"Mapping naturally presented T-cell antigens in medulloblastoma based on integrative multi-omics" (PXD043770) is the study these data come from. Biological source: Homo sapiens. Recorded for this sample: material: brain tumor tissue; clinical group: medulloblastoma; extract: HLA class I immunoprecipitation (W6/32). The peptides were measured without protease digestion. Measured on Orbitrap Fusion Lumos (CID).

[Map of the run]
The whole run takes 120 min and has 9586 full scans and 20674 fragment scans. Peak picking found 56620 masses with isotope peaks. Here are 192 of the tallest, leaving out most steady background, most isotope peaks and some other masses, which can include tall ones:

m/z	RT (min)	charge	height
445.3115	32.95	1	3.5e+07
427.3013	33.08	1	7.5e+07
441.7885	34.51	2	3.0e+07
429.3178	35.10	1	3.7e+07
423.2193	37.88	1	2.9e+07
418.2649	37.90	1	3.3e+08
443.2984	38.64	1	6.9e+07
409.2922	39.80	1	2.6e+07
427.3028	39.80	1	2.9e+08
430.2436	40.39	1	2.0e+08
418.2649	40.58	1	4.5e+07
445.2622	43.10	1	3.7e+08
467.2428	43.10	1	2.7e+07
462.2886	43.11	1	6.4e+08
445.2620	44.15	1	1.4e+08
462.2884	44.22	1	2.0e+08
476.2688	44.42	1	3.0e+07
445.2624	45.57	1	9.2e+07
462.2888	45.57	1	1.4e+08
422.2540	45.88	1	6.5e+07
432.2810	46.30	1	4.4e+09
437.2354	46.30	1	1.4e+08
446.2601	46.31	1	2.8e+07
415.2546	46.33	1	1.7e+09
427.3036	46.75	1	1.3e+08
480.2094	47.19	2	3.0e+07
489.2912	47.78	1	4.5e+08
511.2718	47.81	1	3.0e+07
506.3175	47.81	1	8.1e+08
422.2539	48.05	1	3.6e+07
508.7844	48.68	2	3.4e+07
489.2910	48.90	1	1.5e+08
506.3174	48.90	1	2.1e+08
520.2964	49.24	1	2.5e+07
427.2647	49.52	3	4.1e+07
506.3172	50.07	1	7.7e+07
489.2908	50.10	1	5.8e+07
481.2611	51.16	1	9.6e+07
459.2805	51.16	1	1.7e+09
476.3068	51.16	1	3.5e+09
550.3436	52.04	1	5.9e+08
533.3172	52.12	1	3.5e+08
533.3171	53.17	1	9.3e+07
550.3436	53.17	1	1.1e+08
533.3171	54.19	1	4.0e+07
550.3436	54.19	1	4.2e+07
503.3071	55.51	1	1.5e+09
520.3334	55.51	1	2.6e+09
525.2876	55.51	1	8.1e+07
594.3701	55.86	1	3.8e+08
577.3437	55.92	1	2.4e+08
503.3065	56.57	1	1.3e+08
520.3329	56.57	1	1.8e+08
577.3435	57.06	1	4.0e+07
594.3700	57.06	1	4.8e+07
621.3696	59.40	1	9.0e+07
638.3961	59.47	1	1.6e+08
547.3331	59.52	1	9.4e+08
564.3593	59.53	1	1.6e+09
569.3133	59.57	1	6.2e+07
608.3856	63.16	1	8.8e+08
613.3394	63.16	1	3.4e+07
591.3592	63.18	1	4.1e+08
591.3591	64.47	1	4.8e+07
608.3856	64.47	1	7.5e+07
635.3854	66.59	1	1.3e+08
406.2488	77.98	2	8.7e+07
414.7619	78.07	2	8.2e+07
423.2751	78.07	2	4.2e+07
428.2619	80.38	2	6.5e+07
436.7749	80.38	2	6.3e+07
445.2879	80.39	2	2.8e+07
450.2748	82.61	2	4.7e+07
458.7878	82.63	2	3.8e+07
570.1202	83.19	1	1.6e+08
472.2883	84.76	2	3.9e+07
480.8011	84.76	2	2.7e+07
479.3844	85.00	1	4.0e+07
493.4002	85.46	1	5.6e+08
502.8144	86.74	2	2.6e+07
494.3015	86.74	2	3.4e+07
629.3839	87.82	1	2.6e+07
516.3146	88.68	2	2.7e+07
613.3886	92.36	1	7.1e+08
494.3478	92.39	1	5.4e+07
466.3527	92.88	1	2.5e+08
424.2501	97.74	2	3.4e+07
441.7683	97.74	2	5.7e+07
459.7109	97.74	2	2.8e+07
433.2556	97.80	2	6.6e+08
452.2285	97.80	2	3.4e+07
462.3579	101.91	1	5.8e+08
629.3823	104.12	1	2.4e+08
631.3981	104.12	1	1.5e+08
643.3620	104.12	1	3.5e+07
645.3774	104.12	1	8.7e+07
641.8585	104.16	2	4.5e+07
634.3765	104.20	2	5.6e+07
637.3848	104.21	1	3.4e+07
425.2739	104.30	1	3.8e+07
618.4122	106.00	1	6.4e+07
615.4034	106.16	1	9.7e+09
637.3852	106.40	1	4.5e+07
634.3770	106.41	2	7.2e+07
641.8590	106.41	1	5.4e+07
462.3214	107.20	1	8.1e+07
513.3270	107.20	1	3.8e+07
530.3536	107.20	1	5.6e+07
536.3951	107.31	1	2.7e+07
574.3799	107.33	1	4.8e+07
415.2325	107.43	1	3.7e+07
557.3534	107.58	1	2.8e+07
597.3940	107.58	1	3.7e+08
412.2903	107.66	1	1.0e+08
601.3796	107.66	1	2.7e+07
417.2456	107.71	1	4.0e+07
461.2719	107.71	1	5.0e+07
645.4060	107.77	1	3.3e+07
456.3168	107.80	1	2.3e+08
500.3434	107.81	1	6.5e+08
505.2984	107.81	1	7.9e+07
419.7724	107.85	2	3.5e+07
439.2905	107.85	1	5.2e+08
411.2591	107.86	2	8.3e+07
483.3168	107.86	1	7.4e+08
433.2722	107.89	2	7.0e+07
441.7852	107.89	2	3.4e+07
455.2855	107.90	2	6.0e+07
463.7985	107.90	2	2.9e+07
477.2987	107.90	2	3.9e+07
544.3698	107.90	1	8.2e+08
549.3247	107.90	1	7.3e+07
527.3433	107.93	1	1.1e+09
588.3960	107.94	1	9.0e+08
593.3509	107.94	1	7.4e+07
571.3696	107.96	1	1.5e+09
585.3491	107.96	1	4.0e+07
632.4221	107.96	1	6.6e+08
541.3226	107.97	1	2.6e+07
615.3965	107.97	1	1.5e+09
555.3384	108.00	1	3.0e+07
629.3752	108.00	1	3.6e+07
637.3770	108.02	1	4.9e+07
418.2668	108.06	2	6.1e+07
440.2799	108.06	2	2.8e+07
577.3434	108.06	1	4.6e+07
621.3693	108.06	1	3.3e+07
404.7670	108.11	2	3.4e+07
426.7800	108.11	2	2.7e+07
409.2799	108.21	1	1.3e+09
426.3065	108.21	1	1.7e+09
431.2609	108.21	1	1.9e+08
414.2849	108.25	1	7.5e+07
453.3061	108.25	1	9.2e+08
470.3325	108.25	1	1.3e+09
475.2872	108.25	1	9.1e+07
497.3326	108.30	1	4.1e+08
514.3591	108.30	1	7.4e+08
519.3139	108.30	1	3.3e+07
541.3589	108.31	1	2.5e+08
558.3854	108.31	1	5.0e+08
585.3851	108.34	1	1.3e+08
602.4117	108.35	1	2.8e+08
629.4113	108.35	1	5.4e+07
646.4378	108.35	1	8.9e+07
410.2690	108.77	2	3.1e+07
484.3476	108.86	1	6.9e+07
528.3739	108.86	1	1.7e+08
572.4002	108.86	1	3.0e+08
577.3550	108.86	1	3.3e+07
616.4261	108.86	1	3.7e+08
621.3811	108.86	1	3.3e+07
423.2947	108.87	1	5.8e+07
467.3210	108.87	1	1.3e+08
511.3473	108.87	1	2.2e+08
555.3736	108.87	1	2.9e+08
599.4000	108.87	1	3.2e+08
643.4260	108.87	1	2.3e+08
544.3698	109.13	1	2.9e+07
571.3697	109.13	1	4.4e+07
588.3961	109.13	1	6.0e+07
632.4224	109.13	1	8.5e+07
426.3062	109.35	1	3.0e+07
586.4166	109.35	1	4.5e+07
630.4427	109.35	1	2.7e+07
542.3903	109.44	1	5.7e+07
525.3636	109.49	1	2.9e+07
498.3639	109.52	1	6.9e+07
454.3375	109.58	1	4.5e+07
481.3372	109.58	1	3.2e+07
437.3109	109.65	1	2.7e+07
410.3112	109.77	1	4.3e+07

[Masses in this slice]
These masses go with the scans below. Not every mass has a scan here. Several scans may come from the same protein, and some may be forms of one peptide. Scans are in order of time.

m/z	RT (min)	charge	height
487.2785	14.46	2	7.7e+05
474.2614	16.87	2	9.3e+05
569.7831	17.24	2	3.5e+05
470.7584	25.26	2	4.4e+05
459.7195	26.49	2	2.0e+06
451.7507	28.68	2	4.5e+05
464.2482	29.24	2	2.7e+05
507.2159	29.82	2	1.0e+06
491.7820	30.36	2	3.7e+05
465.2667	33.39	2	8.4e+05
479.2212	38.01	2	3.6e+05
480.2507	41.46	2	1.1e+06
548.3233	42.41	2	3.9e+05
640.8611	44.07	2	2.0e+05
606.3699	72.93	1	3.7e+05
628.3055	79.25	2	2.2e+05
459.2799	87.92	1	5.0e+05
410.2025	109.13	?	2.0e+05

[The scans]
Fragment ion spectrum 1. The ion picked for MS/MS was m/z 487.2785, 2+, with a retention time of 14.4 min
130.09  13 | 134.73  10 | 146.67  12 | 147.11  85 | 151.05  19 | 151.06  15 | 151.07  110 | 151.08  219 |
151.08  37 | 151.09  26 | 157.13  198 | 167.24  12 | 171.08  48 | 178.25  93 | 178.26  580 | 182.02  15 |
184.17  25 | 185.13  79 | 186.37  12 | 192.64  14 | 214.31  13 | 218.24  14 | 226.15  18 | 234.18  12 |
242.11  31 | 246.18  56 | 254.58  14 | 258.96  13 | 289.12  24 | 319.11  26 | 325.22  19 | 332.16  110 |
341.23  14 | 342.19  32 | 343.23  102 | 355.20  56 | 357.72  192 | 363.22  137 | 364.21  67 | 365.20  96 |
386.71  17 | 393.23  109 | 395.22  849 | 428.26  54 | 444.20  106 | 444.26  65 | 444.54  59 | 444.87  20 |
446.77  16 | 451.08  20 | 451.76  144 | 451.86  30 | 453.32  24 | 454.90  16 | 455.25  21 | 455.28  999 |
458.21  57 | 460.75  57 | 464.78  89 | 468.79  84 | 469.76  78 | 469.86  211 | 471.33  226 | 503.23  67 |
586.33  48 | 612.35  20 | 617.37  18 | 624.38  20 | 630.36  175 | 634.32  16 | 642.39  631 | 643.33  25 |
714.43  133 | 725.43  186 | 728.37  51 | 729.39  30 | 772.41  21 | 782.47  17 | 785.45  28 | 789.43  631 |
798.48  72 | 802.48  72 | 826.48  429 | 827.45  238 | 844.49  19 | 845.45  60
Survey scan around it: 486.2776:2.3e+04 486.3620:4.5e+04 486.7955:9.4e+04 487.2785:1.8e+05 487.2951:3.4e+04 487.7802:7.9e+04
Ion assignments: [(130.09, "y(1)-NH3"), (147.11, "y(1)"), (157.13, "a(2)"), (185.13, "b(2)"), (246.18, "y(2)"), (319.11, "internal-M[+15.9949]GN"), (325.22, "internal-PKV"), (332.16, "b(3)"), (363.22, "y(7)-CH4SO^2"), (386.71, "y(7)-NH3^2"), (395.22, "y(7)^2"), (451.76, "y(8)^2"), (453.32, "y(4)-H2O"), (455.28, "parent-CH4SO^2"), (471.33, "y(4)"), (503.23, "b(5)"), (642.39, "y(6)"), (725.43, "y(7)-CH4SO"), (728.37, "b(7)"), (789.43, "y(7)")]
Best candidate: AIM[+15.9949]GNPKVK
Certainty: 99%

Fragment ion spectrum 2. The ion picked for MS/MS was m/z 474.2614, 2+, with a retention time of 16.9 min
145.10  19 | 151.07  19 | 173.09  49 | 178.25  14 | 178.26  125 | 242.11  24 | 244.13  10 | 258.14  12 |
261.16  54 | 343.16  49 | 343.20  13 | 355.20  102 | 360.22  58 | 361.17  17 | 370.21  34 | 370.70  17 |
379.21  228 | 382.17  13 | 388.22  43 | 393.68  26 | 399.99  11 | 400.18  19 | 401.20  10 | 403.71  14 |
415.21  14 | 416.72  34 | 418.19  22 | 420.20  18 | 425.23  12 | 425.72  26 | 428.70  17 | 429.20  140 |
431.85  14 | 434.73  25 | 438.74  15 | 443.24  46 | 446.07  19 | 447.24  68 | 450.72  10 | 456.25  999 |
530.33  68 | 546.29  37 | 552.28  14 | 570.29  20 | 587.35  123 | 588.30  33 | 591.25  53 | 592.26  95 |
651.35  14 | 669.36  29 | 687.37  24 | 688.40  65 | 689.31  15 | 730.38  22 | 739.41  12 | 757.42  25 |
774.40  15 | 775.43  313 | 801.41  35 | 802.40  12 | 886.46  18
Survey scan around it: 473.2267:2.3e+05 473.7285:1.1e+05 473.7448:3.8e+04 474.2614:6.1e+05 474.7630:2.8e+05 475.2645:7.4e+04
Ion assignments: [(145.10, "a(2)"), (173.09, "b(2)"), (242.11, "b(3)-H2O"), (244.13, "y(2)-NH3"), (261.16, "y(2)"), (343.16, "b(4)-H2O"), (343.20, "y(3)-NH3"), (360.22, "y(3)"), (361.17, "b(4)"), (379.21, "y(8)-H2O^2"), (388.22, "y(8)^2"), (400.18, "b(5)-H2O"), (418.19, "b(5)"), (438.74, "y(9)^2"), (530.33, "y(5)"), (570.29, "b(7)-H2O"), (587.35, "y(6)"), (588.30, "b(7)"), (669.36, "b(8)-H2O"), (687.37, "b(8)"), (688.40, "y(7)"), (757.42, "y(8)-H2O"), (775.43, "y(8)"), (801.41, "b(9)")]
Best candidate: ATSTGGIVNK
Certainty: 99%

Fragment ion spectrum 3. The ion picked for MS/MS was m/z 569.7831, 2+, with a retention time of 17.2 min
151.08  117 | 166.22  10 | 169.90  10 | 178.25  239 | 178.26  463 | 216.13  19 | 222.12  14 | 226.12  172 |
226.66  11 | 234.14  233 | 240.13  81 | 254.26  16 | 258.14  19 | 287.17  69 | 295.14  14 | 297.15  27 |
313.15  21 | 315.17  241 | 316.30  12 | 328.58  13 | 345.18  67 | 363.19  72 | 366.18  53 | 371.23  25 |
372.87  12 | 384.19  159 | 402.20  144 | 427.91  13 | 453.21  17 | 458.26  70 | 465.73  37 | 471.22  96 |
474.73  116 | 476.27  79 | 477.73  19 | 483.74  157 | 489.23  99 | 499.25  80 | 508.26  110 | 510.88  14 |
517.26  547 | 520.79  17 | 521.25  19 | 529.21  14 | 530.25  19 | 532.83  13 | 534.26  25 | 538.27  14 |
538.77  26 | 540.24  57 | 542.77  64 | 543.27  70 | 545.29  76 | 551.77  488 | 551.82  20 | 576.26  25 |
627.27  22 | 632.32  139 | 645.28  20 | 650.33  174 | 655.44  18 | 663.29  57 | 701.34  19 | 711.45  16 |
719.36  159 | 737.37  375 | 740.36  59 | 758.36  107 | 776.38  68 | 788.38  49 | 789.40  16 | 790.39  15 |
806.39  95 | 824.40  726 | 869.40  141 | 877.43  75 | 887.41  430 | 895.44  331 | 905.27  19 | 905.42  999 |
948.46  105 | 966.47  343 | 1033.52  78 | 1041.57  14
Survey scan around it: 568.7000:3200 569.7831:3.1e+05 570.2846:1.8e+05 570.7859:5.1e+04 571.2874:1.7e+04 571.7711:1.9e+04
Ion assignments: [(216.13, "a(3)"), (226.12, "b(3)-H2O"), (234.14, "y(2)"), (240.13, "internal-EK-H2O"), (258.14, "internal-EK"), (287.17, "a(4)"), (297.15, "b(4)-H2O"), (315.17, "b(4)"), (345.18, "y(3)-H2O"), (363.19, "y(3)"), (371.23, "internal-LEK"), (384.19, "b(5)-H2O"), (402.20, "b(5)"), (458.26, "y(4)-H2O"), (471.22, "b(6)-H2O"), (474.73, "y(10)-H2O^2"), (476.27, "y(4)"), (483.74, "y(10)^2"), (489.23, "b(6)"), (508.26, "b(11)-H2O^2"), (517.26, "b(11)^2"), (534.26, "y(11)^2"), (545.29, "y(5)-H2O"), (576.26, "b(7)"), (632.32, "y(6)-H2O"), (645.28, "b(8)-H2O"), (650.33, "y(6)"), (663.29, "b(8)"), (719.36, "y(7)-H2O"), (737.37, "y(7)"), (758.36, "b(9)-H2O"), (776.38, "b(9)"), (806.39, "y(8)-H2O"), (824.40, "y(8)"), (877.43, "y(9)-H2O"), (887.41, "b(10)-H2O"), (895.44, "y(9)"), (905.42, "b(10)"), (948.46, "y(10)-H2O"), (966.47, "y(10)"), (1033.52, "b(11)")]
Best candidate: ATAASSSSLEKS
Certainty: 99%

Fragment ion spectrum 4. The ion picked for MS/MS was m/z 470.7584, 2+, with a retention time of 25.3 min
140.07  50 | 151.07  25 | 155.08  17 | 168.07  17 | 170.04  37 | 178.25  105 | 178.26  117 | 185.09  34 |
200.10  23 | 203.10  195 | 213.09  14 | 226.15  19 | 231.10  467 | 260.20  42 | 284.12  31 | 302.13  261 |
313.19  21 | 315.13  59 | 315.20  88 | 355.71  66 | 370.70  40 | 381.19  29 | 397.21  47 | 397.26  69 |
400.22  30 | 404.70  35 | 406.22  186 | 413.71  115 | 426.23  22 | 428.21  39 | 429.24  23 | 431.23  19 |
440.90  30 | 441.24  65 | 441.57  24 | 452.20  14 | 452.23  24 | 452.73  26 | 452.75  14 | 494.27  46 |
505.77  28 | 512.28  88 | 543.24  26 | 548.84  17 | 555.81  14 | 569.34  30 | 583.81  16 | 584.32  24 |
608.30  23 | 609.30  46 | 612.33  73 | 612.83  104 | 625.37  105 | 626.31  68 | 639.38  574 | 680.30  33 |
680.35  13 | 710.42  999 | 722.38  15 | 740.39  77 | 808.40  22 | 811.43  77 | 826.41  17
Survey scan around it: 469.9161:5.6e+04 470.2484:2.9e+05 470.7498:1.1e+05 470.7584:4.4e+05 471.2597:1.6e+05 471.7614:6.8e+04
Ion assignments: [(203.10, "a(2)"), (213.09, "b(2)-H2O"), (226.15, "internal-PK"), (231.10, "b(2)"), (284.12, "b(3)-H2O"), (302.13, "b(3)"), (315.20, "y(3)"), (355.71, "y(7)^2"), (426.23, "b(8)^2"), (429.24, "y(4)"), (608.30, "b(6)-H2O"), (626.31, "b(6)"), (639.38, "y(6)"), (710.42, "y(7)")]
Best candidate: TEAPLNPKA
Certainty: 99%
Looks chimeric with: GAADIDHKL, 2+, precursor 470.25. Ions: b(3) 200.10, y(2) 260.20, b(4) 315.13, y(3) 397.26, b(5) 428.21, y(4) 512.28, b(6) 543.24, y(5) 625.37, b(7) 680.30, y(6) 740.39, b(8) 808.40, y(7) 811.43

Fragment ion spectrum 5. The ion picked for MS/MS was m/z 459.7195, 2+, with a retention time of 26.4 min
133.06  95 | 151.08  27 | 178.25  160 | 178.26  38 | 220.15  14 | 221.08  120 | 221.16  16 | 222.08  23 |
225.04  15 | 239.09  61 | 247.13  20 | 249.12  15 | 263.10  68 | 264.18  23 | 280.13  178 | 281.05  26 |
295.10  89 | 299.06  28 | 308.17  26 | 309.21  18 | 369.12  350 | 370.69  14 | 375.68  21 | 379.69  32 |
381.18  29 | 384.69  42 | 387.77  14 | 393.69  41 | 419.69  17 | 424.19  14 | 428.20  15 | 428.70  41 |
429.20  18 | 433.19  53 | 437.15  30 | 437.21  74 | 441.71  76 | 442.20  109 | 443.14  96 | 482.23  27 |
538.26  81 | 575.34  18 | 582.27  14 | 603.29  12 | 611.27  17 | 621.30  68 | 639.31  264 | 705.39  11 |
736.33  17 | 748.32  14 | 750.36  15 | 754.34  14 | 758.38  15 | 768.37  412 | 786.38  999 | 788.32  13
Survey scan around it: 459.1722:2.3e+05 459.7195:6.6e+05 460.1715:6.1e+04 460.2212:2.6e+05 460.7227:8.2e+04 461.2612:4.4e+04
Ion assignments: [(133.06, "y(1)"), (249.12, "internal-TF"), (263.10, "y(2)-NH3"), (280.13, "y(2)"), (308.17, "b(3)"), (381.18, "y(3)"), (384.69, "b(7)-H2O^2"), (393.69, "b(7)^2"), (437.21, "b(4)"), (482.23, "y(4)"), (538.26, "b(5)"), (611.27, "y(5)"), (621.30, "b(6)-H2O"), (639.31, "b(6)"), (748.32, "y(6)"), (758.38, "a(7)"), (768.37, "b(7)-H2O"), (786.38, "b(7)")]
Best candidate: GIHETTFN
Certainty: 99%

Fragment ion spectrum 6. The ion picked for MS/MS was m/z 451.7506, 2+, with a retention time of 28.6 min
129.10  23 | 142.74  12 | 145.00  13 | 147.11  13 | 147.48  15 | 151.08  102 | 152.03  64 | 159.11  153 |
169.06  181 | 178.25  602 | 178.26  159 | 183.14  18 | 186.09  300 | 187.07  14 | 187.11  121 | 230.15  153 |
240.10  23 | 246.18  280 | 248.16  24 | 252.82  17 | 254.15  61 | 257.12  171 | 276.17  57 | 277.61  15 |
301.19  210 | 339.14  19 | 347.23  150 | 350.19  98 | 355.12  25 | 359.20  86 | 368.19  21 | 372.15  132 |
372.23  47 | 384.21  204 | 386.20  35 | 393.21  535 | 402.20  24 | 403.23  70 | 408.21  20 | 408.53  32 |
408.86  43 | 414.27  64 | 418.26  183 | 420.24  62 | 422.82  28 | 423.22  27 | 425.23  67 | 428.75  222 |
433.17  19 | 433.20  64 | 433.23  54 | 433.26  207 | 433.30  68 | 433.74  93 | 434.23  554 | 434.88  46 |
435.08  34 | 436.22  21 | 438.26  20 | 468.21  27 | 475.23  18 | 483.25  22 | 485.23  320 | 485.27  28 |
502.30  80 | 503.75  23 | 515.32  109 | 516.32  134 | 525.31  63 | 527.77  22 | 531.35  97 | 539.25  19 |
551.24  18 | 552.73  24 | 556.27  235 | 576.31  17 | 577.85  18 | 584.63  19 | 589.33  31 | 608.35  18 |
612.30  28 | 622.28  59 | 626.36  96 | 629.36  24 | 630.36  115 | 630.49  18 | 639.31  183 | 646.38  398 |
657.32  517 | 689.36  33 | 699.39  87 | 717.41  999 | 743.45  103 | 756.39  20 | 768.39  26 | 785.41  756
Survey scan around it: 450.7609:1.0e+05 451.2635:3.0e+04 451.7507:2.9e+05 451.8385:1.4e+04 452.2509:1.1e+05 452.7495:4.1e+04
Ion assignments: [(169.06, "b(2)-NH3"), (186.09, "b(2)"), (187.07, "internal-AD"), (230.15, "internal-TK"), (240.10, "b(3)-NH3"), (246.18, "y(2)"), (257.12, "b(3)"), (301.19, "internal-ATK"), (347.23, "y(3)"), (355.12, "b(4)-NH3"), (372.15, "b(4)"), (384.21, "b(8)-H2O^2"), (393.21, "b(8)^2"), (414.27, "internal-LATK"), (418.26, "y(4)"), (468.21, "b(5)-NH3"), (485.23, "b(5)"), (531.35, "y(5)"), (539.25, "b(6)-NH3"), (556.27, "b(6)"), (639.31, "b(7)-H2O"), (646.38, "y(6)"), (657.32, "b(7)"), (717.41, "y(7)"), (768.39, "b(8)-NH3"), (785.41, "b(8)")]
Best candidate: GQADLATKV
Certainty: 99%
Looks chimeric with: SVAGSVERV, 2+, precursor 452.25. Ions: b(2) 187.11, b(5) 402.20, y(3) 403.23, y(4) 502.30, y(5) 589.33

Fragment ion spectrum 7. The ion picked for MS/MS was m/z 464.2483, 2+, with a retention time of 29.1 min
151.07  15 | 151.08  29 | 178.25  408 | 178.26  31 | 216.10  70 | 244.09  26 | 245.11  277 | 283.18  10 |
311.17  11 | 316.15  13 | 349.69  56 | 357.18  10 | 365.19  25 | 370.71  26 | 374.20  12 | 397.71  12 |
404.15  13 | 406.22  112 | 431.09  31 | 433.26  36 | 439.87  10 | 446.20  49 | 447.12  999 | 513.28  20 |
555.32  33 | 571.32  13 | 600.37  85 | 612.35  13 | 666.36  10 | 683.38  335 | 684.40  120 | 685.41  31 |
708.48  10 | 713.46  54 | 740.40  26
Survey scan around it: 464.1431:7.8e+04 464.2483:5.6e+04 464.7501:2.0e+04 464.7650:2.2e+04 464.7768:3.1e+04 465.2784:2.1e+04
Ion assignments: [(216.10, "a(2)"), (244.09, "b(2)"), (245.11, "y(2)"), (316.15, "y(3)"), (357.18, "b(3)"), (513.28, "b(4)"), (571.32, "y(5)"), (612.35, "b(5)"), (666.36, "b(6)-NH3"), (683.38, "b(6)")]
Best candidate: NELRVAPE
Certainty: 80%

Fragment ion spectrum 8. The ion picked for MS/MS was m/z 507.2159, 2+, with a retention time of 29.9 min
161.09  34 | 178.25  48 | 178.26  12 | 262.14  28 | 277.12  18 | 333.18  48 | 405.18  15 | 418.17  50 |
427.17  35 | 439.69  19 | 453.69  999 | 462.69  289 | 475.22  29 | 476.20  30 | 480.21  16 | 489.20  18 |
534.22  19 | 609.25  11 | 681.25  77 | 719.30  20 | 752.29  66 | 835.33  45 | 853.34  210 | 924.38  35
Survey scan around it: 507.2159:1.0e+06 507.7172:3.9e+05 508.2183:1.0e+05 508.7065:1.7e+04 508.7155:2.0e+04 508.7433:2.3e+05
Ion assignments: [(161.09, "y(2)"), (262.14, "y(3)"), (277.12, "b(2)"), (333.18, "y(4)"), (405.18, "b(3)"), (475.22, "parent-CH4SO^2"), (480.21, "y(5)"), (534.22, "b(4)"), (609.25, "y(6)"), (681.25, "b(5)"), (719.30, "y(7)-H2O"), (752.29, "b(6)"), (835.33, "b(7)-H2O"), (853.34, "b(7)"), (924.38, "b(8)")]
Best candidate: FEQEM[+15.9949]ATAA
Certainty: 99%

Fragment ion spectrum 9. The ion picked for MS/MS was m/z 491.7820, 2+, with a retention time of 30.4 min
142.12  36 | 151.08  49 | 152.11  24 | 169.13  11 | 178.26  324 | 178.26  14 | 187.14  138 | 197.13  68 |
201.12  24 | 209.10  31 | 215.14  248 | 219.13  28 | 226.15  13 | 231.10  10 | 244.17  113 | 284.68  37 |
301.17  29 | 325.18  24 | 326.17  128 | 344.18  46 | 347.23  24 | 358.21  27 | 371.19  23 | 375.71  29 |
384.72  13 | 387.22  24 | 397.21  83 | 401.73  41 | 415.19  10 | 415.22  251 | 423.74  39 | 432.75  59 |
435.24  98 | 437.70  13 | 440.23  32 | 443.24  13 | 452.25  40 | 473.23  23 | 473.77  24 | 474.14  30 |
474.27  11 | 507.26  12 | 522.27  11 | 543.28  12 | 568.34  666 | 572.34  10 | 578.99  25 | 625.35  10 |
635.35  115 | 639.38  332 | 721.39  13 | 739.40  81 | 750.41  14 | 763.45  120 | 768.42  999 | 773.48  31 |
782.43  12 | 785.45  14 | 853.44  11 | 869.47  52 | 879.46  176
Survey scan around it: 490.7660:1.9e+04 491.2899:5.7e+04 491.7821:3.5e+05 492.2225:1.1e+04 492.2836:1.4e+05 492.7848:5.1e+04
Ion assignments: [(187.14, "a(2)"), (197.13, "b(2)-H2O"), (215.14, "b(2)"), (226.15, "y(2)-H2O"), (231.10, "internal-TE"), (244.17, "y(2)"), (284.68, "y(5)^2"), (325.18, "internal-PLN"), (326.17, "b(3)-H2O"), (344.18, "b(3)"), (358.21, "y(3)"), (375.71, "y(7)-H2O^2"), (384.72, "y(7)^2"), (387.22, "a(4)"), (397.21, "b(4)-H2O"), (415.22, "b(4)"), (435.24, "y(8)^2"), (568.34, "y(5)"), (625.35, "b(6)"), (639.38, "y(6)"), (721.39, "b(7)-H2O"), (739.40, "b(7)"), (750.41, "y(7)-H2O"), (768.42, "y(7)"), (869.47, "y(8)")]
Best candidate: LTEAPLNPK
Certainty: 99%

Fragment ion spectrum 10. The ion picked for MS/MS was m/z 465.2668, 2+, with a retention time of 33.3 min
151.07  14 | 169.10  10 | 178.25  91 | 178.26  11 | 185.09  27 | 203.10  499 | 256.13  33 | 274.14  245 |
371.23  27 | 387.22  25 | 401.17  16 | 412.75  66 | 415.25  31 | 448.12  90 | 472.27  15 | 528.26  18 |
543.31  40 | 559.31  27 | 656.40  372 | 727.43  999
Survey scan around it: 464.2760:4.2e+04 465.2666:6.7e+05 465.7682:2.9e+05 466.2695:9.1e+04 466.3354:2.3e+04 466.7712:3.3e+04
Ion assignments: [(169.10, "internal-AP"), (185.09, "y(2)-H2O"), (203.10, "y(2)"), (256.13, "y(3)-H2O"), (274.14, "y(3)"), (371.23, "b(3)"), (387.22, "y(4)"), (412.75, "b(8)^2"), (472.27, "b(4)"), (543.31, "b(5)"), (559.31, "y(6)"), (656.40, "b(6)"), (727.43, "b(7)")]
Best candidate: KEITALAPS
Certainty: 99%

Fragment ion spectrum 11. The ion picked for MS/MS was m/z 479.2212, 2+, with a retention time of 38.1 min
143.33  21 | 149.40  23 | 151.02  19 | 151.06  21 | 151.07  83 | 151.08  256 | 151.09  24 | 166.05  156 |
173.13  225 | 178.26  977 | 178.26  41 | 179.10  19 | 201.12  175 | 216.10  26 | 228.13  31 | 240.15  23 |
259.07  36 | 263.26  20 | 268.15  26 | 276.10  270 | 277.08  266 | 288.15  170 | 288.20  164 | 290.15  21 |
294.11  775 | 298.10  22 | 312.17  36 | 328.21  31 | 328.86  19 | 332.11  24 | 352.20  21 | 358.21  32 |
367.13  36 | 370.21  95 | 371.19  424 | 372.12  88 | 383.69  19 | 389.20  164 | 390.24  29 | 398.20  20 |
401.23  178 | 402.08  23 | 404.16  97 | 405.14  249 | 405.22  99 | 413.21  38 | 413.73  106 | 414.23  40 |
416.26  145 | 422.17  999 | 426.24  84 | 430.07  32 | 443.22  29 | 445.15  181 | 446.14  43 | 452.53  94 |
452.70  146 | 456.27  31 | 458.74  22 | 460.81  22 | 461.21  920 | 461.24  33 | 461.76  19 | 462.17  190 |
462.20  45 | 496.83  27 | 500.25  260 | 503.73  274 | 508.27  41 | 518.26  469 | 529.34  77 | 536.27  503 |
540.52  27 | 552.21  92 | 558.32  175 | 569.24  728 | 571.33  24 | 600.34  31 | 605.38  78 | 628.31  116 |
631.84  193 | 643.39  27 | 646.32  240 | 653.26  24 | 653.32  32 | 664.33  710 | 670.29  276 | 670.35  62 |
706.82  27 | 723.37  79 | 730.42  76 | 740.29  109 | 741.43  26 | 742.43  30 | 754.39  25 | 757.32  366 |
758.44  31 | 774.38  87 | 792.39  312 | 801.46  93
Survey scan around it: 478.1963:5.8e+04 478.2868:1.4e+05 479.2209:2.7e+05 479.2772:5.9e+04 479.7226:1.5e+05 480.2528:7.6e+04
Ion assignments: [(166.05, "y(1)"), (173.13, "a(2)"), (201.12, "b(2)"), (276.10, "y(2)-H2O"), (277.08, "y(2)-NH3"), (288.15, "b(3)"), (294.11, "y(2)"), (371.19, "b(4)-H2O"), (389.20, "b(4)"), (404.16, "y(3)-H2O"), (405.14, "y(3)-NH3"), (422.17, "y(3)"), (508.27, "a(5)"), (518.26, "b(5)-H2O"), (536.27, "b(5)"), (552.21, "y(4)-NH3"), (569.24, "y(4)"), (646.32, "b(6)-H2O"), (653.26, "y(5)-NH3"), (664.33, "b(6)"), (670.29, "y(5)"), (740.29, "y(6)-NH3"), (757.32, "y(6)"), (774.38, "b(7)-H2O"), (792.39, "b(7)")]
Best candidate: SLSTFQQM[+15.9949]
Certainty: 99%

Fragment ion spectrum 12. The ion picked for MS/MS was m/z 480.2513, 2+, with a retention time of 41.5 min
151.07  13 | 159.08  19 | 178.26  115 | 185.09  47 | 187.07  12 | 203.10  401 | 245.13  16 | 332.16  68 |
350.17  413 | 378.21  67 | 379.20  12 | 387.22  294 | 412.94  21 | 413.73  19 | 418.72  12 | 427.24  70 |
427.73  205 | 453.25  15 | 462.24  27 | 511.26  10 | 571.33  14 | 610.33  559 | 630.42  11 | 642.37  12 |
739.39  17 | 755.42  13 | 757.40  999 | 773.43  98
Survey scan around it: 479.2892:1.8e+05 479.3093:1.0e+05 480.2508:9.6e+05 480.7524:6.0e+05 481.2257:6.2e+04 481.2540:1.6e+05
Ion assignments: [(159.08, "a(2)"), (185.09, "y(2)-H2O"), (187.07, "b(2)"), (203.10, "y(2)"), (245.13, "internal-FP"), (332.16, "y(3)-H2O"), (350.17, "y(3)"), (378.21, "y(7)-H2O^2"), (379.20, "b(7)^2"), (387.22, "y(7)^2"), (413.73, "y(8)-H2O^2"), (418.72, "b(8)-H2O^2"), (427.73, "b(8)^2"), (511.26, "b(5)"), (571.33, "internal-PRAVF"), (610.33, "b(6)"), (739.39, "b(7)-H2O"), (755.42, "y(7)-H2O"), (757.40, "b(7)"), (773.43, "y(7)")]
Best candidate: DAPRAVFPS
Certainty: 99%

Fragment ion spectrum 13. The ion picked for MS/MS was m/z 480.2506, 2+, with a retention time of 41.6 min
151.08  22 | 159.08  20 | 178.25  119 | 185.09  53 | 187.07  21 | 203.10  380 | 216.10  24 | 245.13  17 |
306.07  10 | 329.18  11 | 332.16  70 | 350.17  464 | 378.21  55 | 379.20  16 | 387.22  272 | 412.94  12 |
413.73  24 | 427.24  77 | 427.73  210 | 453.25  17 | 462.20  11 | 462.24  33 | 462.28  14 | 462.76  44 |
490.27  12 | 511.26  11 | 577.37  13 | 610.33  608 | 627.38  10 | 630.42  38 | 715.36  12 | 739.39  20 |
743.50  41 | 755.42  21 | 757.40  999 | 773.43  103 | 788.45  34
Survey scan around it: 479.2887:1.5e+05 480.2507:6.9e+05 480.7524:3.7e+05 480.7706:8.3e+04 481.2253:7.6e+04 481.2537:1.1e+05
Same precursor as scan 12 and at about the same time. Recurring here: scan 12's b(6), b(7), b(7)^2, b(8)^2, y(2), y(3), y(7) and y(7)^2.
Ion assignments: [(159.08, "a(2)"), (185.09, "y(2)-H2O"), (187.07, "b(2)"), (203.10, "y(2)"), (245.13, "internal-FP"), (332.16, "y(3)-H2O"), (350.17, "y(3)"), (378.21, "y(7)-H2O^2"), (379.20, "b(7)^2"), (387.22, "y(7)^2"), (413.73, "y(8)-H2O^2"), (427.73, "b(8)^2"), (511.26, "b(5)"), (610.33, "b(6)"), (739.39, "b(7)-H2O"), (755.42, "y(7)-H2O"), (757.40, "b(7)"), (773.43, "y(7)")]
Best candidate: DAPRAVFPS
Certainty: 99%

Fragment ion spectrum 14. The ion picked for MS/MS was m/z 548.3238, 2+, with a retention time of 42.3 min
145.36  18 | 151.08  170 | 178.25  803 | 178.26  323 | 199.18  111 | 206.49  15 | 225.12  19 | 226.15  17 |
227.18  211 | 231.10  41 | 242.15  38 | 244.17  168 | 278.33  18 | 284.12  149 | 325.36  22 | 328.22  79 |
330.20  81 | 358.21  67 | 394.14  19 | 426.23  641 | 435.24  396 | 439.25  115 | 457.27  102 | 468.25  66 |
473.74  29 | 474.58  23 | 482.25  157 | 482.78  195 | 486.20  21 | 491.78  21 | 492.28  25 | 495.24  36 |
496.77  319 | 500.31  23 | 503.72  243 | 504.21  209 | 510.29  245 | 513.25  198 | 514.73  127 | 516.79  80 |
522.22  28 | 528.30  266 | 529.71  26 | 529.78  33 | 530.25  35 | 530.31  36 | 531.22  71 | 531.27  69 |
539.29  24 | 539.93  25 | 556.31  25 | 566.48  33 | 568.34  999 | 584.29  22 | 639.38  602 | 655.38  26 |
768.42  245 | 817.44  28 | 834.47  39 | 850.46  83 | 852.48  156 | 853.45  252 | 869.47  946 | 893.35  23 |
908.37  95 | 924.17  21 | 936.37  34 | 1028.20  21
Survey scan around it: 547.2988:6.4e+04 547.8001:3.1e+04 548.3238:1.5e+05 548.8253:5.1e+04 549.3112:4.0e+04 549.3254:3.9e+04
Against scan 9, the neutral mass is about 113.08 Da heavier. Recurring here: scan 9's y(2), y(3), y(5), y(6), y(7), y(8) and y(8)^2. Shifted by that mass: that scan's b(2) to 328.22 (b(3) here), b(3) to 457.27 (b(4) here), b(4) to 528.30 (b(5) here), b(7) to 852.48 (b(8) here).
Ion assignments: [(199.18, "a(2)"), (226.15, "y(2)-H2O"), (227.18, "b(2)"), (231.10, "internal-TE"), (244.17, "y(2)"), (328.22, "b(3)"), (358.21, "y(3)"), (426.23, "y(8)-H2O^2"), (435.24, "y(8)^2"), (439.25, "b(4)-H2O"), (457.27, "b(4)"), (482.78, "y(9)-H2O^2"), (500.31, "a(5)"), (510.29, "b(5)-H2O"), (528.30, "b(5)"), (568.34, "y(5)"), (639.38, "y(6)"), (768.42, "y(7)"), (834.47, "b(8)-H2O"), (852.48, "b(8)"), (869.47, "y(8)")]
Best candidate: LLTEAPLNPK
Certainty: 99%

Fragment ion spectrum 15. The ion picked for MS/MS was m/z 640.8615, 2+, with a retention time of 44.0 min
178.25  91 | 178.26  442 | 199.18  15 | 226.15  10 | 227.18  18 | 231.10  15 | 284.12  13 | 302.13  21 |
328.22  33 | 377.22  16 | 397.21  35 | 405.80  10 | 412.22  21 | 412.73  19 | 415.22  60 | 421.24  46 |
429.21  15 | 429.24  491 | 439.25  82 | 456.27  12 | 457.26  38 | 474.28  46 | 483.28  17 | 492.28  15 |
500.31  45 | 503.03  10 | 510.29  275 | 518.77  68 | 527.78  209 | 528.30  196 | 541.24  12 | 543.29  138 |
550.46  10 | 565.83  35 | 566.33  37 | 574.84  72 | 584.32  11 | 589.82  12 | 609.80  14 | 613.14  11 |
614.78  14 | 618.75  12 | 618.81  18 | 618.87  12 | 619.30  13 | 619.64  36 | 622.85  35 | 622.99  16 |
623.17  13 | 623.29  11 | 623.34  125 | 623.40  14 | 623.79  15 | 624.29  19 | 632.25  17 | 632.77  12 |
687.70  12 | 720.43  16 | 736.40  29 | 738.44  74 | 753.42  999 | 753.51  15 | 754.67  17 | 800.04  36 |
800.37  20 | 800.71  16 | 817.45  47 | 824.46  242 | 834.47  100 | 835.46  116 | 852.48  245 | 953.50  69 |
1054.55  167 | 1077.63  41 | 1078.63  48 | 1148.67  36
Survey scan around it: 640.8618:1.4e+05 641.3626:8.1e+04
Relative to scan 14, this peptide measures about 185.08 Da heavier. Recurring here: that scan's b(2), b(3), b(4), b(5) and b(8). Shifted by that mass: scan 14's y(2) to 429.24 (y(4) here), y(3) to 543.29 (y(5) here), y(5) to 753.42 (y(7) here), y(6) to 824.46 (y(8) here), y(7) to 953.50 (y(9) here).
Ion assignments: [(199.18, "a(2)"), (226.15, "internal-PK"), (227.18, "b(2)"), (231.10, "internal-TE"), (284.12, "internal-TEA-H2O"), (302.13, "internal-TEA"), (328.22, "b(3)"), (377.22, "y(7)^2"), (412.22, "y(4)-NH3"), (412.73, "y(8)^2"), (415.22, "internal-LTEA"), (429.24, "y(4)"), (439.25, "b(4)-H2O"), (457.26, "b(4)"), (500.31, "a(5)"), (510.29, "b(5)-H2O"), (518.77, "y(10)-H2O^2"), (527.78, "y(10)^2"), (528.30, "b(5)"), (543.29, "y(5)"), (565.83, "b(11)-H2O^2"), (566.33, "b(11)-H2O^2 isotope"), (574.84, "b(11)^2"), (584.32, "y(11)^2"), (720.43, "b(7)-H2O"), (736.40, "y(7)-NH3"), (738.44, "b(7)"), (753.42, "y(7)"), (824.46, "y(8)"), (834.47, "b(8)-H2O"), (835.46, "b(8)-NH3"), (852.48, "b(8)"), (953.50, "y(9)"), (1054.55, "y(10)"), (1077.63, "b(10)"), (1078.63, "b(10) isotope"), (1148.67, "b(11)")]
Best candidate: LLTEAPLNPKAN
Certainty: 99%

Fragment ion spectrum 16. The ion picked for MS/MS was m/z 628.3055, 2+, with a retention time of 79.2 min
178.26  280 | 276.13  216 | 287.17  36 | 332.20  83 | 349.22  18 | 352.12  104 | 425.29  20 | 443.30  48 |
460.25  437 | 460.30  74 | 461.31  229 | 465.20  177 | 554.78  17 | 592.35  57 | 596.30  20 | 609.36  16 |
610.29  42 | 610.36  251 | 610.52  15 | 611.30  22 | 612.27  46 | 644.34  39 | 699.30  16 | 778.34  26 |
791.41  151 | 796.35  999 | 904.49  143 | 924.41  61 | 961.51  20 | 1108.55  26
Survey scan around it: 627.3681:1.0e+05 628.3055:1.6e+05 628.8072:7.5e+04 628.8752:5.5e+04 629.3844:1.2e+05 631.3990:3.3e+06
Ion assignments: [(276.13, "internal-FQ"), (332.20, "b(3)"), (352.12, "y(3)"), (460.25, "b(4)"), (465.20, "y(4)"), (596.30, "parent-CH4SO^2"), (612.27, "y(5)"), (644.34, "b(6)"), (699.30, "y(6)"), (778.34, "y(7)-H2O"), (791.41, "b(7)"), (796.35, "y(7)"), (904.49, "b(8)"), (924.41, "y(8)"), (961.51, "b(9)"), (1108.55, "b(10)")]
Best candidate: ALFQPSFLGM[+15.9949]E
Certainty: 99%

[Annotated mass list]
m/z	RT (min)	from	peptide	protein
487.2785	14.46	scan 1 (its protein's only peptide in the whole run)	AIM[+15.9949]GNPKVK	HBG2 (or a close relative) (rests on one peptide)
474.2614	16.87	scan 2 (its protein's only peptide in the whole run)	ATSTGGIVNK	ASRGL1 (rests on one peptide)
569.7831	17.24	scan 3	ATAASSSSLEKS	ACTB (or a close relative)
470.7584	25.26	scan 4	TEAPLNPKA	ACTB (or a close relative)
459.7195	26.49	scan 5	GIHETTFN	ACTB (or a close relative)
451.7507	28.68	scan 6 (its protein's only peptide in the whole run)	GQADLATKV	FAM120C (rests on one peptide)
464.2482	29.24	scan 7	NELRVAPE (uncertain)	ACTB (or a close relative), if the peptide is right
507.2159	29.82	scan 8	FEQEM[+15.9949]ATAA	ACTB (or a close relative)
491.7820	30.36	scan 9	LTEAPLNPK	ACTB (or a close relative)
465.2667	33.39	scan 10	KEITALAPS	ACTB (or a close relative)
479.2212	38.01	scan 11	SLSTFQQM[+15.9949]	ACTB (or a close relative)
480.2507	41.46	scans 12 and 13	DAPRAVFPS	ACTB (or a close relative)
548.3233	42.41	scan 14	LLTEAPLNPK	ACTB (or a close relative)
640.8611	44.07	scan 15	LLTEAPLNPKAN	ACTB (or a close relative)
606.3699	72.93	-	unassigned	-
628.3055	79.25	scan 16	ALFQPSFLGM[+15.9949]E	ACTB (or a close relative)
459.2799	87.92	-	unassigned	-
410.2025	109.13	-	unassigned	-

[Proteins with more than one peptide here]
- Scans 3, 4, 5, 8, 9, 10, 11, 12, 13, 14, 15 and 16: 11 peptides of Actin, cytoplasmic 1 (ACTB, P60709). These scans cover residues 25-33, 104-115, 223-239, 260-270, 273-280, 315-323 and 348-355 of its 375 residues. Each could also come from a close relative. Scan 7 may belong here too.